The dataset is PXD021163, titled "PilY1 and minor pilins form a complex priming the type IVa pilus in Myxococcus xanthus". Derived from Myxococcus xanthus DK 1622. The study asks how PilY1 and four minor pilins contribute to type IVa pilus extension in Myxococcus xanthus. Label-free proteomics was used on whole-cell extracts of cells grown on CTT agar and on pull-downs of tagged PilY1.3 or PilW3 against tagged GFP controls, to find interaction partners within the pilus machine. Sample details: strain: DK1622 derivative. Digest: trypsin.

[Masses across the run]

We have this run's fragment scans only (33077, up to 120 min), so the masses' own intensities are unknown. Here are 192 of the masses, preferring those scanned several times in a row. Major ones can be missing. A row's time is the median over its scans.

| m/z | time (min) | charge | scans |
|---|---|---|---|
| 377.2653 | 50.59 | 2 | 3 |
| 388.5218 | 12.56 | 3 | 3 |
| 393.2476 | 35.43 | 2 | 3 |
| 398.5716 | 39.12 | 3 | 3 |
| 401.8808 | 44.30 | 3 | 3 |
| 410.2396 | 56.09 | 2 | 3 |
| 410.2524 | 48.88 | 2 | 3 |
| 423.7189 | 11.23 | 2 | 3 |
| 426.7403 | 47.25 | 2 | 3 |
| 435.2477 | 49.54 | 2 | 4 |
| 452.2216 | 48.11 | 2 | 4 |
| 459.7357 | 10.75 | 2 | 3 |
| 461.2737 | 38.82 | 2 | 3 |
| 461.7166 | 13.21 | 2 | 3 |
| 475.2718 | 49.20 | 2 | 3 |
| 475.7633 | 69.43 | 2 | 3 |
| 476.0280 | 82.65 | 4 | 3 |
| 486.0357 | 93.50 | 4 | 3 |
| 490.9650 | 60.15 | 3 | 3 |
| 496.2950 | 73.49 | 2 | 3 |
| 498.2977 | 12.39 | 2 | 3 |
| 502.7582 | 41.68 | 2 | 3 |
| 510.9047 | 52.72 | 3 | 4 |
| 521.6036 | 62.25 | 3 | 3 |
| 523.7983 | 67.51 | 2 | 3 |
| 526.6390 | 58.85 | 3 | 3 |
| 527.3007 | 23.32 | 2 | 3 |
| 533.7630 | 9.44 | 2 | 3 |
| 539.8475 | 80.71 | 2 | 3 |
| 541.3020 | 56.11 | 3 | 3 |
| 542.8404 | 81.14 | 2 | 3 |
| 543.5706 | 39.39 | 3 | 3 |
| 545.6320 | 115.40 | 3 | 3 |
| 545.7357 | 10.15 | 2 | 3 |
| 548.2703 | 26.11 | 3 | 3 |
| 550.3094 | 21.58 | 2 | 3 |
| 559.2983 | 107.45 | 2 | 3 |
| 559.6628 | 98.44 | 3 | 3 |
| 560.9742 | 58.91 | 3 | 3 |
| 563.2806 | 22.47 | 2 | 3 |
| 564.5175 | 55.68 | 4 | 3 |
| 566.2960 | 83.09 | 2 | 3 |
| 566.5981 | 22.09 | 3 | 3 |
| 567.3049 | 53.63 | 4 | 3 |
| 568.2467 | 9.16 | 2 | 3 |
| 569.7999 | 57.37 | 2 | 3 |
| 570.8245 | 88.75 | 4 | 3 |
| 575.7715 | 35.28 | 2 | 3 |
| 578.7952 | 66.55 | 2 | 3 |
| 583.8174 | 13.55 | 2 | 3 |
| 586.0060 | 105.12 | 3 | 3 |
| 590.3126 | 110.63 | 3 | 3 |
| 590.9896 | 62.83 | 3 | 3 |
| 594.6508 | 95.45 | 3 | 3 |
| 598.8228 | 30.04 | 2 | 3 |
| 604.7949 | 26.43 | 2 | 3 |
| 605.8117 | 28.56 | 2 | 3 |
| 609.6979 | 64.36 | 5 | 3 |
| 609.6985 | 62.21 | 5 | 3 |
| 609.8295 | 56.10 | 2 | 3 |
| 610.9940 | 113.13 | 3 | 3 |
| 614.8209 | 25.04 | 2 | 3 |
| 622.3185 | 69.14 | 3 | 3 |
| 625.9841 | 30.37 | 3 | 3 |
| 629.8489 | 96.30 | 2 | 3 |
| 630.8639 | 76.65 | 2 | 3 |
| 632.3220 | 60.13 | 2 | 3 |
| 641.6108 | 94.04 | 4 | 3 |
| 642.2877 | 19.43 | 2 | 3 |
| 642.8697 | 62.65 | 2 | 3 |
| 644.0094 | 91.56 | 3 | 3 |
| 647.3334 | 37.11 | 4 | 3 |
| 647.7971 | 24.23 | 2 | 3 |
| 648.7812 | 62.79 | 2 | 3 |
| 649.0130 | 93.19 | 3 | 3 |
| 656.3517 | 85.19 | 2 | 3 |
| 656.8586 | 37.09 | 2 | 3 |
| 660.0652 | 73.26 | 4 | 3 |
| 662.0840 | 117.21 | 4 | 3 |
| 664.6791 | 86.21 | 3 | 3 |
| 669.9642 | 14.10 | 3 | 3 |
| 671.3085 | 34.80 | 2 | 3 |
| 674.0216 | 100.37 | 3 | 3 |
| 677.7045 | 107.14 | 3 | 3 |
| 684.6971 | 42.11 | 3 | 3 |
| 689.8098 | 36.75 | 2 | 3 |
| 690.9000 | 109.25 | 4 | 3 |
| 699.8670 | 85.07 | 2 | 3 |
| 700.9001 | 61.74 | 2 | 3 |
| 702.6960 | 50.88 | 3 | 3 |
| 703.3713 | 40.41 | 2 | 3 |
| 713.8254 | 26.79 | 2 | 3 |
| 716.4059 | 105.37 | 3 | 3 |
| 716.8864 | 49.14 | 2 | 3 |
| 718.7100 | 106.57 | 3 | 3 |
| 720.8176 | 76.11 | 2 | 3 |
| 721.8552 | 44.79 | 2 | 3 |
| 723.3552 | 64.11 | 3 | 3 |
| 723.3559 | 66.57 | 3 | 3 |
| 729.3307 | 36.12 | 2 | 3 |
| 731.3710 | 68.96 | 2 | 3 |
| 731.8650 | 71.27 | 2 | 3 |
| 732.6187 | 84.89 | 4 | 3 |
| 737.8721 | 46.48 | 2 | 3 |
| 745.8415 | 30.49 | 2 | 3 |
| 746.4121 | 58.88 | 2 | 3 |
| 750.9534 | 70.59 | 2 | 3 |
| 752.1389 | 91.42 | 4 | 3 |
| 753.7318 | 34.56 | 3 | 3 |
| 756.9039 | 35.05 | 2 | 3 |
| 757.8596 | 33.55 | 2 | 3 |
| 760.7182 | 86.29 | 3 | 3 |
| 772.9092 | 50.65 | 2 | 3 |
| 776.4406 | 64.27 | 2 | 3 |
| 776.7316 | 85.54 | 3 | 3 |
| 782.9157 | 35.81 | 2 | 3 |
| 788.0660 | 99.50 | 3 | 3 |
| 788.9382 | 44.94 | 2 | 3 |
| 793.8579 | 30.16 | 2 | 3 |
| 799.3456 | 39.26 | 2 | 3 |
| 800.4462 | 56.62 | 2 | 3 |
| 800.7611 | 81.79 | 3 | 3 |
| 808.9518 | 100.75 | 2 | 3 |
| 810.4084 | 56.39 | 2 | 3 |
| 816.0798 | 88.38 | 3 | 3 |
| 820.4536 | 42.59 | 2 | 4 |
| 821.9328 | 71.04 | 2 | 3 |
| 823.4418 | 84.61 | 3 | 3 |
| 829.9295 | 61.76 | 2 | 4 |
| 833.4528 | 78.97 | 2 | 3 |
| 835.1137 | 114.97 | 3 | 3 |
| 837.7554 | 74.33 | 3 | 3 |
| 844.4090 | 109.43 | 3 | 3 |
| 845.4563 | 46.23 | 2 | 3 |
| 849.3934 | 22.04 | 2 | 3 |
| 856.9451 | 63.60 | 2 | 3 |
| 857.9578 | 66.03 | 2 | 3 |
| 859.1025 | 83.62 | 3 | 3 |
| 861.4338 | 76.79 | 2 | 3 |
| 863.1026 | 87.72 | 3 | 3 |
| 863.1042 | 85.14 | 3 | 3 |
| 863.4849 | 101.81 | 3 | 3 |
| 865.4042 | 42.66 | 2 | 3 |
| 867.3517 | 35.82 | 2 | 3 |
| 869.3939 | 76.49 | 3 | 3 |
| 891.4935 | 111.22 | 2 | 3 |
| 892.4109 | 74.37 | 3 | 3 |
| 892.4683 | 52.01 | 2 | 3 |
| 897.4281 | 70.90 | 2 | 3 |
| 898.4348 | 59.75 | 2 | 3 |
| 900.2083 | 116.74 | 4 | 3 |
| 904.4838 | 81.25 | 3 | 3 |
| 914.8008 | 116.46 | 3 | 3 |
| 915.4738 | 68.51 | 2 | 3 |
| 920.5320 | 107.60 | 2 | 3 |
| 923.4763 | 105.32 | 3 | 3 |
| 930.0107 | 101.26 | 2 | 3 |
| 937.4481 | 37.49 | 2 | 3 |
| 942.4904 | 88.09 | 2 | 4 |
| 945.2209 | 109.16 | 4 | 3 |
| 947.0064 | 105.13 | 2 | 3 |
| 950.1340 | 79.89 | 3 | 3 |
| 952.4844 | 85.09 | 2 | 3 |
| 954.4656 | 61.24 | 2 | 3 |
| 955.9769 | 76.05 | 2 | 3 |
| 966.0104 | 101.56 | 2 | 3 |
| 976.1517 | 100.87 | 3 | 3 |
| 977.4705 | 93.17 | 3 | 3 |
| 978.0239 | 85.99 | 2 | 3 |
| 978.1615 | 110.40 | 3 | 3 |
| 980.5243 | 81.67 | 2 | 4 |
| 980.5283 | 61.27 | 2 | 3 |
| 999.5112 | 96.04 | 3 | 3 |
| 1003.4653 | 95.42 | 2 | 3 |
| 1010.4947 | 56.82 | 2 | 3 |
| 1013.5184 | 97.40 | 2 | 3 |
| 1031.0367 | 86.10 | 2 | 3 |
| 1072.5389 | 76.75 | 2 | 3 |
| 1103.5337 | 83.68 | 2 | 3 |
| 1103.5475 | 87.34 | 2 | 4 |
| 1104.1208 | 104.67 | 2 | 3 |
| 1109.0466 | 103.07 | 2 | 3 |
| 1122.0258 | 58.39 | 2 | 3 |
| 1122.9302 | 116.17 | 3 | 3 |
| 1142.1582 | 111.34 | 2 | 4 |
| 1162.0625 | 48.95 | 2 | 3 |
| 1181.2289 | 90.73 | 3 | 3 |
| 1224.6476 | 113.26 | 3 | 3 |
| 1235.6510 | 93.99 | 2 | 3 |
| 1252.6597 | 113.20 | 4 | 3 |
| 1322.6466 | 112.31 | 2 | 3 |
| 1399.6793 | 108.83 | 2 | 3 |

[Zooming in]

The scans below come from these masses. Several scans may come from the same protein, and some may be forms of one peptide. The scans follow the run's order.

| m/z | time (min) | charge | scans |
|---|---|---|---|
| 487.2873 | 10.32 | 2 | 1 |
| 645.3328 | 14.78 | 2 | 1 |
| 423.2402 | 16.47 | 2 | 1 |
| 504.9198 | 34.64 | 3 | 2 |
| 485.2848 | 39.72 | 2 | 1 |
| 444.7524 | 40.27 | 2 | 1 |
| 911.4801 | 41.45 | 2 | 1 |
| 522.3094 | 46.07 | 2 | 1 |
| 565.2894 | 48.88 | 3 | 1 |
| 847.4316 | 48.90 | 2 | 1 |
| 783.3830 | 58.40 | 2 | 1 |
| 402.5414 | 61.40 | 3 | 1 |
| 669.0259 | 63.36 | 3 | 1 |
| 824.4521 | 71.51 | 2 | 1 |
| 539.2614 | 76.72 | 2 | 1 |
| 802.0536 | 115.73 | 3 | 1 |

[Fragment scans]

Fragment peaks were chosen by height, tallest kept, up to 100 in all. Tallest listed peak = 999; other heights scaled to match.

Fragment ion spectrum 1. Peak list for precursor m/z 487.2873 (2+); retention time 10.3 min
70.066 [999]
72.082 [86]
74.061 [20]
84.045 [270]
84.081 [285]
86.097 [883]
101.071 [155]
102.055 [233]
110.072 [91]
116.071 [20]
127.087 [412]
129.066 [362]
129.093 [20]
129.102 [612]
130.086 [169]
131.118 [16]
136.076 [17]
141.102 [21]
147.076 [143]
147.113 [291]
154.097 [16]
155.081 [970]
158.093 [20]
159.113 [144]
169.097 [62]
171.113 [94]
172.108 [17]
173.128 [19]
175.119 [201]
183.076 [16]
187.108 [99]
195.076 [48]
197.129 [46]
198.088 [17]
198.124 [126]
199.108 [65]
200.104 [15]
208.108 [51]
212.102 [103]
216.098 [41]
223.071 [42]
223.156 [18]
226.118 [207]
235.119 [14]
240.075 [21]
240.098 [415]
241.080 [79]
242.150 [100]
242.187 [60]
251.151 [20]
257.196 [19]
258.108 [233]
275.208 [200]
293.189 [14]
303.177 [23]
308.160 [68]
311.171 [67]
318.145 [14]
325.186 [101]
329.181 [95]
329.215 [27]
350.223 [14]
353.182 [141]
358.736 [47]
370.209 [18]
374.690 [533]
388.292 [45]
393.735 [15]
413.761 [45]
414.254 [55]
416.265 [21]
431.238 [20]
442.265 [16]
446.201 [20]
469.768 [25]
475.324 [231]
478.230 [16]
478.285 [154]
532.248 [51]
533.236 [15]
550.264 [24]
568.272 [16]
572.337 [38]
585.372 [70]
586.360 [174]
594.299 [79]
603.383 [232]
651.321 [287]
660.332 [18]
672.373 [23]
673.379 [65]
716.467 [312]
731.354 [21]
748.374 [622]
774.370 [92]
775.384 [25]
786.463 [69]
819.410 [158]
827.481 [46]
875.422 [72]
Marked peaks: {"84.045": "imm E-H2O", "84.081": "imm K-NH3", "86.097": "imm L/I", "101.071": "imm Q", "102.055": "a1", "129.102": "y1-H2O", "130.086": "y1-NH3", "147.113": "y1", "240.098": "b2-H2O", "241.080": "b2-NH3", "257.196": "y2-H2O", "258.108": "b2", "275.208": "y2", "293.189": "y5-H2O 2+", "311.171": "internal-IQS-H2O", "329.181": "internal-IQS", "350.223": "y6-NH3 2+", "353.182": "b3-H2O", "358.736": "y6 2+", "370.209": "internal-QIQ", "388.292": "y3", "413.761": "y7-H2O 2+", "414.254": "y7-NH3 2+", "442.265": "internal-IQSL", "475.324": "y4", "478.285": "prec-H2O 2+", "568.272": "b5-H2O", "585.372": "y5-H2O", "586.360": "y5-NH3", "603.383": "y5", "716.467": "y6"}
Rank 1: EQIQSLKK (confidence 99%)
From: Tetratricopeptide repeat protein (MXAN_4870, Q1D2U5)

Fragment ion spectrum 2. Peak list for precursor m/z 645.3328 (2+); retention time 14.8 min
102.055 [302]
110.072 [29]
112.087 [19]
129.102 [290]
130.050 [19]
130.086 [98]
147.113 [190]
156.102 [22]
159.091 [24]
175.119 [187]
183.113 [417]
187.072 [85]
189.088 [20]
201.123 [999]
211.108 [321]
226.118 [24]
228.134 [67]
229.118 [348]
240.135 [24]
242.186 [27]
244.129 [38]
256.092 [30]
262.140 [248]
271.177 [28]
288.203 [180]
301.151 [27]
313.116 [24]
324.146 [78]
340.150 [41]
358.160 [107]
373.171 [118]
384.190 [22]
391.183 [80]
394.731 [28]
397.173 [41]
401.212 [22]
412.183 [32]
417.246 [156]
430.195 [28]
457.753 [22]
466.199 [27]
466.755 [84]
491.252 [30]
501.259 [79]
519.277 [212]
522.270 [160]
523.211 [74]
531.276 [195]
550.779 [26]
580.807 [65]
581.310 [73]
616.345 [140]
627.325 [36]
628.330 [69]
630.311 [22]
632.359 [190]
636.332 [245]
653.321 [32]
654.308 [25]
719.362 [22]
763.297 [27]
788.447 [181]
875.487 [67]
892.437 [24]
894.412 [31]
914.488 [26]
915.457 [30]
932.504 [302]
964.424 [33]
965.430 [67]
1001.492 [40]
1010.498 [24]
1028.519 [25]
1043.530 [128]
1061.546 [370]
Marked peaks: {"102.055": "a1", "129.102": "y1-H2O", "130.086": "y1-NH3", "147.113": "y1", "187.072": "internal-EG", "201.123": "a2", "211.108": "b2-H2O", "229.118": "b2", "242.186": "internal-IK", "244.129": "y2-H2O", "262.140": "y2", "301.151": "internal-GSGV", "340.150": "b3-H2O", "358.160": "b3", "373.171": "y3-H2O", "391.183": "y3", "394.731": "y7 2+", "397.173": "b4-H2O", "457.753": "y9-H2O 2+", "466.755": "y9 2+", "519.277": "y4", "522.270": "y10-H2O 2+", "531.276": "y10 2+", "580.807": "y11 2+", "581.310": "y11 2+ 13C", "632.359": "y5", "636.332": "prec-H2O 2+", "788.447": "y7", "875.487": "y8", "914.488": "y9-H2O", "932.504": "y9", "1028.519": "b10", "1043.530": "y10-H2O", "1061.546": "y10"}
Rank 1: EVEGSGVIKEDK (confidence 99%)
From: Tetratricopeptide repeat protein (MXAN_4870, Q1D2U5)

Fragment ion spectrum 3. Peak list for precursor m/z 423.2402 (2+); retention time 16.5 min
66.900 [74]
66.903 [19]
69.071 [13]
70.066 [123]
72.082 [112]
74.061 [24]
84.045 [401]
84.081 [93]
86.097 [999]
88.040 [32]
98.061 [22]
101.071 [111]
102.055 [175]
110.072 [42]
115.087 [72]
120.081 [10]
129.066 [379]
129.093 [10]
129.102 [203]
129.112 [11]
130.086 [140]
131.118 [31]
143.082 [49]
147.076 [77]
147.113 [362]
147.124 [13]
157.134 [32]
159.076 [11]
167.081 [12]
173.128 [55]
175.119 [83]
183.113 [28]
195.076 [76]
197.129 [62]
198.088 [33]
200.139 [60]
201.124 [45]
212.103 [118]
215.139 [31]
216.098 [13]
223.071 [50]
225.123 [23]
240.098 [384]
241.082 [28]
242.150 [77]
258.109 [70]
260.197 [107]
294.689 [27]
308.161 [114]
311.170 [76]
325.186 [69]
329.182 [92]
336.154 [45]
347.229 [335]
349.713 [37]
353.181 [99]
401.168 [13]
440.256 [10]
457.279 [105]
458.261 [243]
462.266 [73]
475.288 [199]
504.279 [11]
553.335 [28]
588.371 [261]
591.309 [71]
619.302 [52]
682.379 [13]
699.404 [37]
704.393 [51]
Compared with scan 1, this peptide measures about 128.09 Da lighter. Recurring here: scan 1's b2 and y1. Shifted by that mass, divided by the ion's charge: that scan's y3 to 260.197 (y2 here), y4 to 347.229 (y3 here), y5 to 475.288 (y4 here), y6 to 588.371 (y5 here), y6 2+ to 294.689 (y5 2+ here).
Marked peaks: {"84.045": "imm E-H2O", "84.081": "imm K-NH3", "86.097": "imm L/I", "101.071": "imm Q", "102.055": "a1", "129.102": "y1-H2O", "130.086": "y1-NH3", "147.113": "y1", "173.128": "internal-SL-CO", "183.113": "internal-SL-H2O", "198.088": "internal-QS-H2O", "201.124": "internal-SL", "216.098": "internal-QS", "240.098": "b2-H2O", "241.082": "b2-NH3", "242.150": "internal-QI", "258.109": "b2", "260.197": "y2", "294.689": "y5 2+", "311.170": "internal-IQS-H2O", "329.182": "internal-IQS", "347.229": "y3", "349.713": "y6-H2O 2+", "353.181": "b3-H2O", "457.279": "y4-H2O", "458.261": "y4-NH3", "475.288": "y4", "588.371": "y5", "699.404": "y6-NH3"}
Rank 1: EQIQSLK (confidence 99%)
From: Tetratricopeptide repeat protein (MXAN_4870, Q1D2U5)

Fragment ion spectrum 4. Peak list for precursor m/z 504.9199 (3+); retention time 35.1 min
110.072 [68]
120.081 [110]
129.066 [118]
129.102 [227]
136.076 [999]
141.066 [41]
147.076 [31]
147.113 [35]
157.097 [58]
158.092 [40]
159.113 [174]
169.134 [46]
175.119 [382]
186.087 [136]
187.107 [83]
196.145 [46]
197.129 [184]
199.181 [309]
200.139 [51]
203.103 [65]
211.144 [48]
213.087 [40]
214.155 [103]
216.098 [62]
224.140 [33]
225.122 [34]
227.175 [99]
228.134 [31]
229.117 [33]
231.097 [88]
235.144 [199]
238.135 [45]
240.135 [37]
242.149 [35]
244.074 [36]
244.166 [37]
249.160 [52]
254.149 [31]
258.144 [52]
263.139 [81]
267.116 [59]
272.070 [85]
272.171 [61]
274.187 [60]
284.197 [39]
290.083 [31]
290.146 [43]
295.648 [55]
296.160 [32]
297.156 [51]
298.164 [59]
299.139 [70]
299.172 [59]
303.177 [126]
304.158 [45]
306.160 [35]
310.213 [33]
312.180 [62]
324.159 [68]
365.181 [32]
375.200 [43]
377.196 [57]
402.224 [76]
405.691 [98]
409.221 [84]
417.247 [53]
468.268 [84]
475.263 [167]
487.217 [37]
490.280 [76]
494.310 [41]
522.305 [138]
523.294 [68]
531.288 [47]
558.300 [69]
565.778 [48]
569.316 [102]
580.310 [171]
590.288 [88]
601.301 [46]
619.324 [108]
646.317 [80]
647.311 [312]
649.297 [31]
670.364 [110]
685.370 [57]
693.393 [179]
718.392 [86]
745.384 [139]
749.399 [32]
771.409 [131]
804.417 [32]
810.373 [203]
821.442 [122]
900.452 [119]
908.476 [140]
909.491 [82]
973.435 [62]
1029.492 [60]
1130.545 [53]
Marked peaks: {"136.076": "imm Y", "158.092": "y1-NH3", "175.119": "y1", "214.155": "a2", "224.140": "b2-H2O", "225.122": "b2-NH3", "238.135": "y4 2+", "242.149": "b2", "290.146": "y2", "295.648": "y5 2+", "296.160": "b3-NH3", "299.172": "internal-LAN", "324.159": "y6 2+", "405.691": "y7 2+", "409.221": "b4-H2O", "475.263": "y4", "487.217": "y8 2+", "522.305": "b5-H2O", "590.288": "y5", "647.311": "y6", "685.370": "b6-H2O", "810.373": "y7", "973.435": "y8"}
Rank 1: QLANLYYGDGKDR (confidence 99%)
From: Tetratricopeptide repeat protein (MXAN_4870, Q1D2U5)
Further peaks fit a co-eluting peptide: ILGVTEETTTGVHR, 3+, precursor 504.94. Ions: b2 227.175, b3 284.197, y2 312.180, y4 468.268, y5 569.316, y6 670.364, y7 771.409, y8 900.452, y9 1029.492, y10 1130.545

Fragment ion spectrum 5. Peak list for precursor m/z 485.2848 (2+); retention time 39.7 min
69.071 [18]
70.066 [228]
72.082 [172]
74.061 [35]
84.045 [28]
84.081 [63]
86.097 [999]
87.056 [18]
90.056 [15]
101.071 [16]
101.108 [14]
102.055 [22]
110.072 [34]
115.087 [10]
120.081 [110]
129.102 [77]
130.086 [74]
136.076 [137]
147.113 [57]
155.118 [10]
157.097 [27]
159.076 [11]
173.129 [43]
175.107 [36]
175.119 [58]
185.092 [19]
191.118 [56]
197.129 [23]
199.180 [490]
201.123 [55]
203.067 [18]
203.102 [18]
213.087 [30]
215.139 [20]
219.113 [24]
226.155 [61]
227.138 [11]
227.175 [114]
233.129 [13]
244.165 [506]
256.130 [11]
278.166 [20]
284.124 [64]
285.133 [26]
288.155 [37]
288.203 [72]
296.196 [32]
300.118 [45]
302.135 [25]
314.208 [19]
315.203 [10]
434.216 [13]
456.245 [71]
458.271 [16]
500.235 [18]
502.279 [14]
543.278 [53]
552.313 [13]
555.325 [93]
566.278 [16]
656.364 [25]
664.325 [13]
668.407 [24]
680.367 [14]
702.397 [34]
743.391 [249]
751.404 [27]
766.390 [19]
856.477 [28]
Marked peaks: {"70.066": "imm P", "84.081": "imm K-NH3", "86.097": "imm L/I", "101.108": "imm K", "129.102": "y1-H2O", "130.086": "y1-NH3", "147.113": "y1", "157.097": "internal-SP-CO", "173.129": "internal-IS-CO", "185.092": "internal-SP", "199.180": "a2", "201.123": "internal-IS", "213.087": "internal-PD", "226.155": "y2-H2O", "227.138": "y2-NH3", "227.175": "b2", "244.165": "y2", "288.155": "internal-SLS", "296.196": "b3-H2O", "300.118": "internal-SPD", "314.208": "b3", "456.245": "y4", "543.278": "y5", "656.364": "y6", "743.391": "y7", "856.477": "y8"}
Rank 1: IISLSPDPK (confidence 99%)
From: Tetratricopeptide repeat protein (MXAN_4870, Q1D2U5)

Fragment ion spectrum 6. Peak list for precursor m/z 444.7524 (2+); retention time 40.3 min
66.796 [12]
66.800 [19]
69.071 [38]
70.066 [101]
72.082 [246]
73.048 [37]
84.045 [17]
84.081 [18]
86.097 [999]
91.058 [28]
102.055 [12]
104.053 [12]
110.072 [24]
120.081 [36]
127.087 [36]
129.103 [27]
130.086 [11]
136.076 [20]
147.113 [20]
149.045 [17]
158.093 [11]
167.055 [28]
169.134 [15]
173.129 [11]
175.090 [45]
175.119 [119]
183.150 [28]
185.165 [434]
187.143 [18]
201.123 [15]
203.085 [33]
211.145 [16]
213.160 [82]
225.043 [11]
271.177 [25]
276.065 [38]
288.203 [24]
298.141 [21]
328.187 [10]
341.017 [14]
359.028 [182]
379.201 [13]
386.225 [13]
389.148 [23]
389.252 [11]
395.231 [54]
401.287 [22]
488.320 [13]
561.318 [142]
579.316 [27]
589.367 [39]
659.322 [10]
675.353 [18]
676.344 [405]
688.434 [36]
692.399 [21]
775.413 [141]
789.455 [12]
Marked peaks: {"72.082": "imm V", "86.097": "imm L/I", "158.093": "y1-NH3", "175.119": "y1", "185.165": "a2", "213.160": "b2", "271.177": "y2-NH3", "276.065": "internal-DC[+57.0215]", "288.203": "y2", "328.187": "b3", "379.201": "y6-H2O 2+", "389.148": "internal-DC[+57.0215]I", "401.287": "y3", "561.318": "y4", "659.322": "y5-NH3", "676.344": "y5", "775.413": "y6"}
Rank 1: IVDC[+57.0215]ILR (confidence 99%)
From: Tetratricopeptide repeat protein (MXAN_4870, Q1D2U5)

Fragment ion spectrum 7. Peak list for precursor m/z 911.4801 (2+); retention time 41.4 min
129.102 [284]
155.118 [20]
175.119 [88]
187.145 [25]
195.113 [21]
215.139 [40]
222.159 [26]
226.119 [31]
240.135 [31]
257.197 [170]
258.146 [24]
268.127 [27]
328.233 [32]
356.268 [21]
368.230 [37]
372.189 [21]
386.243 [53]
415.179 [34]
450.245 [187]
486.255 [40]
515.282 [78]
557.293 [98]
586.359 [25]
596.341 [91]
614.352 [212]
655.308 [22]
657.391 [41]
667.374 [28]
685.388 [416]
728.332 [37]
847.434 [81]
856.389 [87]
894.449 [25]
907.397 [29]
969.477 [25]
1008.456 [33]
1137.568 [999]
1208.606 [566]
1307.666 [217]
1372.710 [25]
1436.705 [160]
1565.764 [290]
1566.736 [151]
Marked peaks: {"175.119": "y1", "240.135": "internal-APA", "257.197": "b2", "258.146": "internal-KE", "368.230": "b3-H2O", "386.243": "b3", "450.245": "y3", "486.255": "internal-KEEV", "515.282": "b4", "586.359": "a5", "596.341": "b5-H2O", "614.352": "b5", "657.391": "a6", "667.374": "b6-H2O", "685.388": "b6", "728.332": "y5", "847.434": "y14 2+", "856.389": "y6", "969.477": "y7", "1137.568": "y9", "1208.606": "y10", "1307.666": "y11", "1372.710": "b12", "1436.705": "y12", "1565.764": "y13"}
Rank 1: KKEEVAPALQYDQFR (confidence 99%)
From: Tetratricopeptide repeat protein (MXAN_4870, Q1D2U5)

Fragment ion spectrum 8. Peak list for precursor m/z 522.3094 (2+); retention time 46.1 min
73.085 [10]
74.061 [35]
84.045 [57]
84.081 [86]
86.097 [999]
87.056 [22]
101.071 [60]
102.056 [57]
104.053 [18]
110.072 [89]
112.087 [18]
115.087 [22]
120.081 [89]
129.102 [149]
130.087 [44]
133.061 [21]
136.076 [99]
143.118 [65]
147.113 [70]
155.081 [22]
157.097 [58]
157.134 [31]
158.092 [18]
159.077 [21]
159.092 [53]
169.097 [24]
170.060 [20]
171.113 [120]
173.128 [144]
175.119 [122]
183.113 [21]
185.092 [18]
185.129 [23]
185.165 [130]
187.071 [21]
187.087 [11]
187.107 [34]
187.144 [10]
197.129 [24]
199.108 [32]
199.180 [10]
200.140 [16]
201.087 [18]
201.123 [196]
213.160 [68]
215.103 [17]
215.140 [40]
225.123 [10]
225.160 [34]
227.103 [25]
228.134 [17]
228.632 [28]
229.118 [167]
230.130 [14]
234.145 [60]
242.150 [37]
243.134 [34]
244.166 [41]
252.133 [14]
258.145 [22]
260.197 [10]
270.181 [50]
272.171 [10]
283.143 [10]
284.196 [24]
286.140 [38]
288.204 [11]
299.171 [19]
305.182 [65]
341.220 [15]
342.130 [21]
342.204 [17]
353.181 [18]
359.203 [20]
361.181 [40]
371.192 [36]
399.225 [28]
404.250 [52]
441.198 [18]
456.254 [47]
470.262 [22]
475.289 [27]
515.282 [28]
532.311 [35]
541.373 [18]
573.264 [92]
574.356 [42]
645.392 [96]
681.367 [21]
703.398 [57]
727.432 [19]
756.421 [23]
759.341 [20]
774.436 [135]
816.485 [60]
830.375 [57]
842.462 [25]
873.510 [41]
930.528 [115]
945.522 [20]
Marked peaks: {"84.045": "imm E-H2O", "84.081": "imm K-NH3", "86.097": "imm L/I", "101.071": "imm Q", "102.056": "imm E", "129.102": "y1-H2O", "130.087": "y1-NH3", "143.118": "a2", "147.113": "y1", "171.113": "b2", "234.145": "y2", "258.145": "y5-NH3 2+", "270.181": "b3", "286.140": "internal-GVE", "299.171": "internal-QVA", "305.182": "y3", "341.220": "internal-LQV", "342.204": "internal-VEL", "353.181": "internal-ELQ-H2O", "371.192": "internal-ELQ", "399.225": "b4", "404.250": "y4", "470.262": "internal-VELQ", "515.282": "y5-NH3", "532.311": "y5", "645.392": "y6", "756.421": "y7-H2O", "774.436": "y7", "873.510": "y8", "930.528": "y9"}
Rank 1: LGVELQVASK (confidence 99%)
From: Tetratricopeptide repeat protein (MXAN_4870, Q1D2U5)

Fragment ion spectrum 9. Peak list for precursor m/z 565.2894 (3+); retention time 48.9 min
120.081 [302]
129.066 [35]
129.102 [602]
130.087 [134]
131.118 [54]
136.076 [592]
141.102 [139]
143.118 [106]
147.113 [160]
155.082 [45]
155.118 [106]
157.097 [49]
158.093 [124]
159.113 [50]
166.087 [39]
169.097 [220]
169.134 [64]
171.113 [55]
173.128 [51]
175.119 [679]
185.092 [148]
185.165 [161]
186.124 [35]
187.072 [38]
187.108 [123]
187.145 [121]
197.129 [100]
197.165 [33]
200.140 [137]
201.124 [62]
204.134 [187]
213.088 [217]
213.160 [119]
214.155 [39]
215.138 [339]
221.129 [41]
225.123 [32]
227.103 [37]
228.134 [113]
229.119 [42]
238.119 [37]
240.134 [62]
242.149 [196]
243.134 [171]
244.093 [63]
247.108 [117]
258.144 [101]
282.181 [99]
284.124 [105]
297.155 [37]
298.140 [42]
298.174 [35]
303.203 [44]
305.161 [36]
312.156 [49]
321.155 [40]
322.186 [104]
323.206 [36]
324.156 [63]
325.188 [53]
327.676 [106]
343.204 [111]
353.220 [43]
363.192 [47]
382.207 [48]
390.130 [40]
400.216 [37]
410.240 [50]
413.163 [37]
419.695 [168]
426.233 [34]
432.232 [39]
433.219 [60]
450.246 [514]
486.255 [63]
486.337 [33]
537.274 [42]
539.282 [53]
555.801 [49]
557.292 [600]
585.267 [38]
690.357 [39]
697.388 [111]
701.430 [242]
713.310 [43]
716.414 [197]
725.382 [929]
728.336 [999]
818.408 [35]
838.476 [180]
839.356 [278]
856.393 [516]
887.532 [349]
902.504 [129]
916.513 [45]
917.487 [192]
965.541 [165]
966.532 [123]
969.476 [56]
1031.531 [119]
Against scan 7, the neutral mass is about 128.10 Da lighter. Shared peaks include scan 7's y1, y3, y5, y6 and y7. Shifted by that mass: scan 7's b3 to 258.144 (b2 here), b5 to 486.255 (b4 here), b6 to 557.292 (b5 here).
Marked peaks: {"120.081": "imm F", "136.076": "imm Y", "141.102": "internal-AP-CO", "143.118": "internal-VA-CO", "158.093": "y1-NH3", "169.097": "internal-AP", "171.113": "internal-VA", "175.119": "y1", "185.092": "b3-H2O 2+", "201.124": "internal-EV-CO", "214.155": "internal-LQ-CO", "229.119": "internal-EV", "240.134": "b2-H2O", "242.149": "internal-LQ", "244.093": "internal-DQ", "258.144": "b2", "282.181": "internal-PAL", "305.161": "y2-NH3", "322.186": "y2", "327.676": "b6 2+", "353.220": "internal-APAL", "363.192": "b7 2+", "410.240": "internal-PALQ", "419.695": "y6-H2O 2+", "432.232": "y3-H2O", "433.219": "y3-NH3", "450.246": "y3", "486.255": "b4", "539.282": "b5-H2O", "557.292": "b5", "697.388": "a7", "725.382": "b7", "728.336": "y5", "856.393": "y6", "966.532": "b9", "969.476": "y7"}
Rank 1: KEEVAPALQYDQFR (confidence 99%)
From: Tetratricopeptide repeat protein (MXAN_4870, Q1D2U5)

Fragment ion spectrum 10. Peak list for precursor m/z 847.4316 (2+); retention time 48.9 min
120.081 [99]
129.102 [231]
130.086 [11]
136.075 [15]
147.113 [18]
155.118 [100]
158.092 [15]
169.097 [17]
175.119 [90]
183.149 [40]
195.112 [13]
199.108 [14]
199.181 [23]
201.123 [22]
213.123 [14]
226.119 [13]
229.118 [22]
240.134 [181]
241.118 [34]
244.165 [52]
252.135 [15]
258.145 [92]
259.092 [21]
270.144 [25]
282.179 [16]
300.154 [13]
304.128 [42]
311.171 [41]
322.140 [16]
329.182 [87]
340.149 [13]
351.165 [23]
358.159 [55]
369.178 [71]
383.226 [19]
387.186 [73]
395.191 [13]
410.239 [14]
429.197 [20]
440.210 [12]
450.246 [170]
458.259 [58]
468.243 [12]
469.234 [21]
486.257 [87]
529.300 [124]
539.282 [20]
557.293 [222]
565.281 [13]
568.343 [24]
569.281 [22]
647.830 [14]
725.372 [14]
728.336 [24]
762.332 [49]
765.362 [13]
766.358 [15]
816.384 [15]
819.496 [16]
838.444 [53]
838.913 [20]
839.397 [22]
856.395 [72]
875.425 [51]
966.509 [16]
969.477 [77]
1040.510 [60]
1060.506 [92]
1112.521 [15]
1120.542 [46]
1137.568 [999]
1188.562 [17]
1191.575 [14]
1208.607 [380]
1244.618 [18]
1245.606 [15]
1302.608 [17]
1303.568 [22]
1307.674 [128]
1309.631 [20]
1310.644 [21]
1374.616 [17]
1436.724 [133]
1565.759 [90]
The same neutral mass as scan 9, in a different charge state and at about the same time. Shared peaks include scan 9's b2, b4, b5, y1, y3, y5, y6 and y7.
Marked peaks: {"120.081": "imm F", "136.075": "imm Y", "158.092": "y1-NH3", "169.097": "internal-AP", "175.119": "y1", "201.123": "internal-EV-CO", "229.118": "internal-EV", "240.134": "b2-H2O", "241.118": "b2-NH3", "258.145": "b2", "259.092": "internal-EE", "282.179": "internal-PAL", "300.154": "internal-EVA", "340.149": "internal-EEV-H2O", "358.159": "internal-EEV", "369.178": "b3-H2O", "387.186": "b3", "410.239": "internal-PALQ", "429.197": "internal-EEVA", "450.246": "y3", "458.259": "a4", "468.243": "b4-H2O", "469.234": "b4-NH3", "486.257": "b4", "529.300": "a5", "539.282": "b5-H2O", "557.293": "b5", "569.281": "y9 2+", "728.336": "y5", "838.913": "prec-NH3 2+", "856.395": "y6", "969.477": "y7", "1040.510": "y8", "1120.542": "y9-NH3", "1137.568": "y9", "1191.575": "y10-NH3", "1208.607": "y10", "1244.618": "b11", "1307.674": "y11", "1436.724": "y12", "1565.759": "y13"}
Rank 1: KEEVAPALQYDQFR (confidence 99%)
From: Tetratricopeptide repeat protein (MXAN_4870, Q1D2U5)
Further peaks fit a co-eluting peptide: SSFANQGQIC[+57.0215]LC[+57.0215]GPR, 2+, precursor 847.89. Ions: b3 322.140, y7 875.425, y9 1060.506, y10 1188.562, y11 1302.608

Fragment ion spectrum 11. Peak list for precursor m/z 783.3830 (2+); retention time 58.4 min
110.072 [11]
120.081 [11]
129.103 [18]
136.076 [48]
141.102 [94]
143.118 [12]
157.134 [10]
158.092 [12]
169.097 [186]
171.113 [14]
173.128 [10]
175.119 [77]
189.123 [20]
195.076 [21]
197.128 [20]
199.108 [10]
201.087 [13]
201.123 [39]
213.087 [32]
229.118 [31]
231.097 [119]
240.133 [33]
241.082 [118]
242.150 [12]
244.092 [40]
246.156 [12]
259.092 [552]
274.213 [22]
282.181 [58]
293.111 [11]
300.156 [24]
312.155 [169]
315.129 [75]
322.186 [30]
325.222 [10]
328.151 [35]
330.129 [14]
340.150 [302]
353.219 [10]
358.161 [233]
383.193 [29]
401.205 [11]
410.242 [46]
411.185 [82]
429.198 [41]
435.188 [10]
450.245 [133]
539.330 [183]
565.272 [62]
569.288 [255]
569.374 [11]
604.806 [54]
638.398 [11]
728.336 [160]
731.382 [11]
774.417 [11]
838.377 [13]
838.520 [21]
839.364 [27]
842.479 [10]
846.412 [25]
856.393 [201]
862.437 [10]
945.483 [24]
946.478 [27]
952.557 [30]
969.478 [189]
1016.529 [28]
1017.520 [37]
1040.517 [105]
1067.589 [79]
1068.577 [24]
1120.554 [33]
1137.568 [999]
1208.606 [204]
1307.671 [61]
Compared with scan 9, the neutral mass is about 128.09 Da lighter. The peaks in common include that scan's y1, y2, y3, y5, y6 and y7. Moved by the same mass: scan 9's b4 to 358.161 (b3 here), b5 to 429.198 (b4 here).
Marked peaks: {"120.081": "imm F", "136.076": "imm Y", "141.102": "internal-AP-CO", "143.118": "internal-VA-CO", "158.092": "y1-NH3", "169.097": "internal-AP", "171.113": "internal-VA", "175.119": "y1", "201.123": "internal-EV-CO", "229.118": "internal-EV", "231.097": "a2", "240.133": "internal-APA", "241.082": "b2-H2O", "242.150": "internal-LQ", "244.092": "internal-DQ", "259.092": "b2", "282.181": "internal-PAL", "300.156": "internal-EVA", "322.186": "y2", "340.150": "b3-H2O", "353.219": "internal-APAL", "358.161": "b3", "401.205": "a4", "410.242": "internal-PALQ", "411.185": "b4-H2O", "429.198": "b4", "450.245": "y3", "565.272": "y4", "569.288": "y9 2+", "604.806": "y10 2+", "728.336": "y5", "838.377": "y6-H2O", "839.364": "y6-NH3", "856.393": "y6", "969.478": "y7", "1040.517": "y8", "1137.568": "y9", "1208.606": "y10", "1307.671": "y11"}
Rank 1: EEVAPALQYDQFR (confidence 99%)
From: Tetratricopeptide repeat protein (MXAN_4870, Q1D2U5)

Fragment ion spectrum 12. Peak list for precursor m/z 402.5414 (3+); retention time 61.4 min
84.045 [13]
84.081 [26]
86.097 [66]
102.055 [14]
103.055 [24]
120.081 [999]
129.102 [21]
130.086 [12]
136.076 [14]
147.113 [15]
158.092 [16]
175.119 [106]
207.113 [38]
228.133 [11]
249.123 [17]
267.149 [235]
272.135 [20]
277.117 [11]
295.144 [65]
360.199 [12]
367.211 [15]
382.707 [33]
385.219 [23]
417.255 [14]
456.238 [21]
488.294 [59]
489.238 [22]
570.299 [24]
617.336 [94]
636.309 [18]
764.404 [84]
Marked peaks: {"84.045": "imm E-H2O", "84.081": "imm K-NH3", "102.055": "imm E", "120.081": "imm F", "129.102": "y1-H2O", "130.086": "y1-NH3", "147.113": "y1", "249.123": "internal-FE-CO", "267.149": "a2", "277.117": "internal-FE", "295.144": "b2", "382.707": "y6 2+", "417.255": "y3", "456.238": "y7 2+", "488.294": "y4", "617.336": "y5", "764.404": "y6"}
Rank 1: FFFFEANRK (confidence 99%)
From: Tetratricopeptide repeat protein (MXAN_4870, Q1D2U5)

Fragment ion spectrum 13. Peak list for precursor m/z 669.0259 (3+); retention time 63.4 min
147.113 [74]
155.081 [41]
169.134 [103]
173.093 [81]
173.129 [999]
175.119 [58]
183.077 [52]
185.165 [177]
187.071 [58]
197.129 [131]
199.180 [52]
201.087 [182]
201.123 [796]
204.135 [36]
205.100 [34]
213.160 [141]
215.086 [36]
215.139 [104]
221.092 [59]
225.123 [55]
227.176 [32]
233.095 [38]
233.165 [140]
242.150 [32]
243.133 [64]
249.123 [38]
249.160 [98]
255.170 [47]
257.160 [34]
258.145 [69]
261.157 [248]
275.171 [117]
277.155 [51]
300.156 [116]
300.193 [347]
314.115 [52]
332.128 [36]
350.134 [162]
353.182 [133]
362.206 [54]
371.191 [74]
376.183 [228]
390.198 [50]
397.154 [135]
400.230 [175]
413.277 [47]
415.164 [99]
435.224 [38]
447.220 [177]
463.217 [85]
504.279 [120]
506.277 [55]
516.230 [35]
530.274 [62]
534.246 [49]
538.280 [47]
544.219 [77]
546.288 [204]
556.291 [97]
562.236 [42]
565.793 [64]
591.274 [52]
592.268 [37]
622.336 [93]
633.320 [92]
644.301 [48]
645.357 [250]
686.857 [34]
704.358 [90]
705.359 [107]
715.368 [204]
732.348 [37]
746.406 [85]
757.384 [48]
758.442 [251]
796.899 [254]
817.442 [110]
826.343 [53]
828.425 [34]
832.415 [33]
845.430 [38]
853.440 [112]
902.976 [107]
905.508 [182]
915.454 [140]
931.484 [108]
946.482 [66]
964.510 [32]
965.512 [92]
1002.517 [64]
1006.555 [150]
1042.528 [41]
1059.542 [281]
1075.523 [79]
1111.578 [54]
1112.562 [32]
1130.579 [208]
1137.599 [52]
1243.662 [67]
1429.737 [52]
Marked peaks: {"147.113": "y1", "173.129": "a2", "185.165": "internal-VL-CO", "187.071": "internal-GE", "201.123": "b2", "204.135": "y2", "213.160": "internal-VL", "221.092": "internal-YG", "242.150": "internal-LAG", "249.160": "internal-LY-CO", "258.145": "internal-EK", "261.157": "y3", "277.155": "internal-LY", "300.156": "internal-GEL", "300.193": "b3", "350.134": "internal-YGE", "376.183": "y4", "413.277": "b4", "463.217": "internal-LYGE", "504.279": "y5", "530.274": "y11 2+", "565.793": "y12 2+", "622.336": "y13 2+", "633.320": "y6", "686.857": "y14 2+", "715.368": "y15 2+", "746.406": "y7", "796.899": "y16 2+", "817.442": "y8", "853.440": "y17 2+", "902.976": "y18 2+", "931.484": "y9", "1002.517": "y10", "1059.542": "y11", "1112.562": "y12-H2O", "1130.579": "y12", "1243.662": "y13", "1429.737": "y15"}
Rank 1: TVVLYGELAGANALEKDGGK (confidence 99%)
From: Tetratricopeptide repeat protein (MXAN_4870, Q1D2U5)
Further peaks fit a co-eluting peptide: ELQFILNDSGAK, 2+, precursor 667.85. Ions: b2 243.133, y3 275.171, y4 362.206, b3 371.191, y6 591.274, y7 704.358, y9 964.510

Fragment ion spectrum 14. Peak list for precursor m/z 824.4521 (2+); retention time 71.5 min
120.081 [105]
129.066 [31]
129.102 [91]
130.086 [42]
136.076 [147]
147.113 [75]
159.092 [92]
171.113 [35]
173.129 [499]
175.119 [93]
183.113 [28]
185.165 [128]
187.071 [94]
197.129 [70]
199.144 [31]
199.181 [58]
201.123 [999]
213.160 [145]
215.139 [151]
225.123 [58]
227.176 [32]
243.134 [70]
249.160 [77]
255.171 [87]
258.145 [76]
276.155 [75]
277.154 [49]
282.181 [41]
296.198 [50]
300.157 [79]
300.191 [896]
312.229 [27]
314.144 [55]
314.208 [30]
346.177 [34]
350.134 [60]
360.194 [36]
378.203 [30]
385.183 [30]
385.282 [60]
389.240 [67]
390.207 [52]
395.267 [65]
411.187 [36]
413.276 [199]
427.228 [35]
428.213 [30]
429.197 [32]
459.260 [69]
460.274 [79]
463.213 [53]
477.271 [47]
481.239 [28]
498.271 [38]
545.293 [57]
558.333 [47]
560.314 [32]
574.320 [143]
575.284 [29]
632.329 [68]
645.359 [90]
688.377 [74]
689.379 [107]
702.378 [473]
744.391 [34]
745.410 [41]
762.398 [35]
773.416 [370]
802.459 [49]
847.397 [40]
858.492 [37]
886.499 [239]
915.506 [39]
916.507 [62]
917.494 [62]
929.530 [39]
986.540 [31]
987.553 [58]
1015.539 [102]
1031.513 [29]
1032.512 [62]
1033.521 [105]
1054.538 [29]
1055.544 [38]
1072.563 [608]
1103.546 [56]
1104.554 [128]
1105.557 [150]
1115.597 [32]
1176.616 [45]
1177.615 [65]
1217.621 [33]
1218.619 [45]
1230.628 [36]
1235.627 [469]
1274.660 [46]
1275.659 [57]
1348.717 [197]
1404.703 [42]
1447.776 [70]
Compared with scan 13, the neutral mass is about 357.17 Da lighter. The peaks in common include scan 13's b2, b3, b4 and y1. Shifted by that mass: that scan's y6 to 276.155 (y2 here), y7 to 389.240 (y3 here), y8 to 460.274 (y4 here), y9 to 574.320 (y5 here), y10 to 645.359 (y6 here).
Marked peaks: {"129.066": "internal-AG", "129.102": "y1-H2O", "130.086": "y1-NH3", "136.076": "imm Y", "147.113": "y1", "173.129": "a2", "183.113": "b2-H2O", "185.165": "internal-VL-CO", "187.071": "internal-GE", "199.144": "internal-VV", "201.123": "b2", "213.160": "internal-VL", "215.139": "internal-EL-CO", "225.123": "internal-EL-H2O", "243.134": "internal-EL", "249.160": "internal-LY-CO", "258.145": "y2-H2O", "276.155": "y2", "277.154": "internal-LY", "282.181": "b3-H2O", "300.157": "internal-GEL", "300.191": "b3", "312.229": "internal-VVL", "314.144": "internal-AGAN", "350.134": "internal-YGE", "378.203": "y8-H2O 2+", "385.282": "a4", "389.240": "y3", "395.267": "b4-H2O", "413.276": "b4", "428.213": "internal-NALE", "460.274": "y4", "558.333": "b5-H2O", "574.320": "y5", "645.359": "y6", "702.378": "y7", "744.391": "b7-H2O", "762.398": "b7", "773.416": "y8", "886.499": "y9", "1015.539": "y10", "1055.544": "y11-NH3", "1072.563": "y11", "1217.621": "y12-H2O", "1218.619": "y12-H2O 13C", "1235.627": "y12", "1348.717": "y13", "1447.776": "y14"}
Rank 1: TVVLYGELAGANALEK (confidence 99%)
From: Tetratricopeptide repeat protein (MXAN_4870, Q1D2U5)

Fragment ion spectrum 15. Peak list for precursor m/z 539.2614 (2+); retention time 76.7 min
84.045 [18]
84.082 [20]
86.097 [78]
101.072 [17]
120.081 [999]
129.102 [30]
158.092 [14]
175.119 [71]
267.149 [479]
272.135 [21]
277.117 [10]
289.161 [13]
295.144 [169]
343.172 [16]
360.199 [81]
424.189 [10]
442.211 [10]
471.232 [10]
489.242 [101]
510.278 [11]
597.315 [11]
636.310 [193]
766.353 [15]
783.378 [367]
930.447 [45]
Against scan 12, this peptide measures about 128.09 Da lighter. The peaks in common include scan 12's b2. Shifted by that mass: scan 12's y3 to 289.161 (y2 here), y4 to 360.199 (y3 here), y5 to 489.242 (y4 here), y6 to 636.310 (y5 here).
Marked peaks: {"84.045": "imm E-H2O", "120.081": "imm F", "158.092": "y1-NH3", "175.119": "y1", "267.149": "a2", "272.135": "y2-NH3", "277.117": "internal-FE", "289.161": "y2", "295.144": "b2", "343.172": "y3-NH3", "360.199": "y3", "424.189": "internal-FFE", "442.211": "b3", "471.232": "y4-H2O", "489.242": "y4", "636.310": "y5", "766.353": "y6-NH3", "783.378": "y6", "930.447": "y7"}
Rank 1: FFFFEANR (confidence 99%)
From: Tetratricopeptide repeat protein (MXAN_4870, Q1D2U5)

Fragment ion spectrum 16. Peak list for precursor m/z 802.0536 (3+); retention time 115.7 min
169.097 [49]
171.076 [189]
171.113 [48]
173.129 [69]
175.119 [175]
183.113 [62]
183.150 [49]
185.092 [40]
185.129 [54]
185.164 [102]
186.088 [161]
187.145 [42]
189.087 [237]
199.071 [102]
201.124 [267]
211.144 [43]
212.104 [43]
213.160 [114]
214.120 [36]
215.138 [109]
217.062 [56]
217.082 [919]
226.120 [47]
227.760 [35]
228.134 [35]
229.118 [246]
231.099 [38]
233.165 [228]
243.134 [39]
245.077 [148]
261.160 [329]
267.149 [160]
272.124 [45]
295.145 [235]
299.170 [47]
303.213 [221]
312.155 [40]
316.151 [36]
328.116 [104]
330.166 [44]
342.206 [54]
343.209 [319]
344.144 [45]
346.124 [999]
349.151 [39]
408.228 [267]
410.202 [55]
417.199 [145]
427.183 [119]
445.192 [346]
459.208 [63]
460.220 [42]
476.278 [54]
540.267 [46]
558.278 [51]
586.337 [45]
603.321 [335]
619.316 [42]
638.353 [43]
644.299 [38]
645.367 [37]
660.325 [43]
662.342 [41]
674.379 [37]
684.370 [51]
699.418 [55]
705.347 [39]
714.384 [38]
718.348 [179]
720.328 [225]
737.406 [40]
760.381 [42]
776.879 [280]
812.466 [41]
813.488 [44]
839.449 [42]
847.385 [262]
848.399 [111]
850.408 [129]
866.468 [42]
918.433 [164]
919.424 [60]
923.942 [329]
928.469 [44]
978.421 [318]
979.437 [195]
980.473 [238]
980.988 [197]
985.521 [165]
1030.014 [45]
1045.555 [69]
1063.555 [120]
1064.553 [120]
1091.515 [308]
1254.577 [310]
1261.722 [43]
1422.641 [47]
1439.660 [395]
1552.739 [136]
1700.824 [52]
Marked peaks: {"171.113": "internal-LG", "185.164": "internal-VL-CO", "186.088": "internal-GQ", "189.087": "a2", "199.071": "b2-H2O", "201.124": "internal-EV-CO", "213.160": "internal-VL", "217.082": "b2", "229.118": "internal-EV", "233.165": "internal-LF-CO", "245.077": "internal-DE", "261.160": "internal-LF", "267.149": "internal-FF-CO", "295.145": "internal-FF", "299.170": "internal-LGQ", "303.213": "y2", "328.116": "b3-H2O", "344.144": "internal-DEV", "346.124": "b3", "349.151": "internal-GQY", "408.228": "internal-LFF", "417.199": "a4", "427.183": "b4-H2O", "445.192": "b4", "540.267": "b5-H2O", "558.278": "b5", "603.321": "y5", "705.347": "b6", "718.348": "y6", "720.328": "y12 2+", "776.879": "y13 2+", "847.385": "y7", "850.408": "y14 2+", "923.942": "y15 2+", "978.421": "y8", "1030.014": "y17 2+", "1091.515": "y9", "1254.577": "y10", "1422.641": "y12-NH3", "1439.660": "y12", "1552.739": "y13"}
Rank 1: TDEVLFFLGQYLMEDGQDRK (confidence 99%)
From: Tetratricopeptide repeat protein (MXAN_4870, Q1D2U5)

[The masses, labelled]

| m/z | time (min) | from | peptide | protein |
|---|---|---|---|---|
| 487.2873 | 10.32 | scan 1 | EQIQSLKK | Tetratricopeptide repeat protein (Q1D2U5) |
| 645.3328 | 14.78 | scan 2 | EVEGSGVIKEDK | Tetratricopeptide repeat protein (Q1D2U5) |
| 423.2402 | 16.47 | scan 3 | EQIQSLK | Tetratricopeptide repeat protein (Q1D2U5) |
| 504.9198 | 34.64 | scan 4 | QLANLYYGDGKDR | Tetratricopeptide repeat protein (Q1D2U5) |
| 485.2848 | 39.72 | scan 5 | IISLSPDPK | Tetratricopeptide repeat protein (Q1D2U5) |
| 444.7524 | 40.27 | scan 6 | IVDC[+57.0215]ILR | Tetratricopeptide repeat protein (Q1D2U5) |
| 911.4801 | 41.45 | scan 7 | KKEEVAPALQYDQFR | Tetratricopeptide repeat protein (Q1D2U5) |
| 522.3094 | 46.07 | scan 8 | LGVELQVASK | Tetratricopeptide repeat protein (Q1D2U5) |
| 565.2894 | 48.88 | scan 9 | KEEVAPALQYDQFR | Tetratricopeptide repeat protein (Q1D2U5) |
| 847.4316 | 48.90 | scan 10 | KEEVAPALQYDQFR | Tetratricopeptide repeat protein (Q1D2U5) |
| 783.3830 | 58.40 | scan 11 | EEVAPALQYDQFR | Tetratricopeptide repeat protein (Q1D2U5) |
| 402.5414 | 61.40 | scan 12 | FFFFEANRK | Tetratricopeptide repeat protein (Q1D2U5) |
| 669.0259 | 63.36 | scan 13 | TVVLYGELAGANALEKDGGK | Tetratricopeptide repeat protein (Q1D2U5) |
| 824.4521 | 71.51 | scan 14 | TVVLYGELAGANALEK | Tetratricopeptide repeat protein (Q1D2U5) |
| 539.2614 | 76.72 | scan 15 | FFFFEANR | Tetratricopeptide repeat protein (Q1D2U5) |
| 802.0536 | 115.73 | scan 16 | TDEVLFFLGQYLMEDGQDRK | Tetratricopeptide repeat protein (Q1D2U5) |

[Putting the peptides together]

- Scans 1, 2, 3, 4, 5, 6, 7, 8, 9, 10, 11, 12, 13, 14, 15 and 16: 15 peptides of Tetratricopeptide repeat protein (MXAN_4870, Q1D2U5). These scans cover residues 77-101, 104-120, 139-147, 201-220, 305-324, 372-384, 410-416 and 436-447 of its 1218 residues.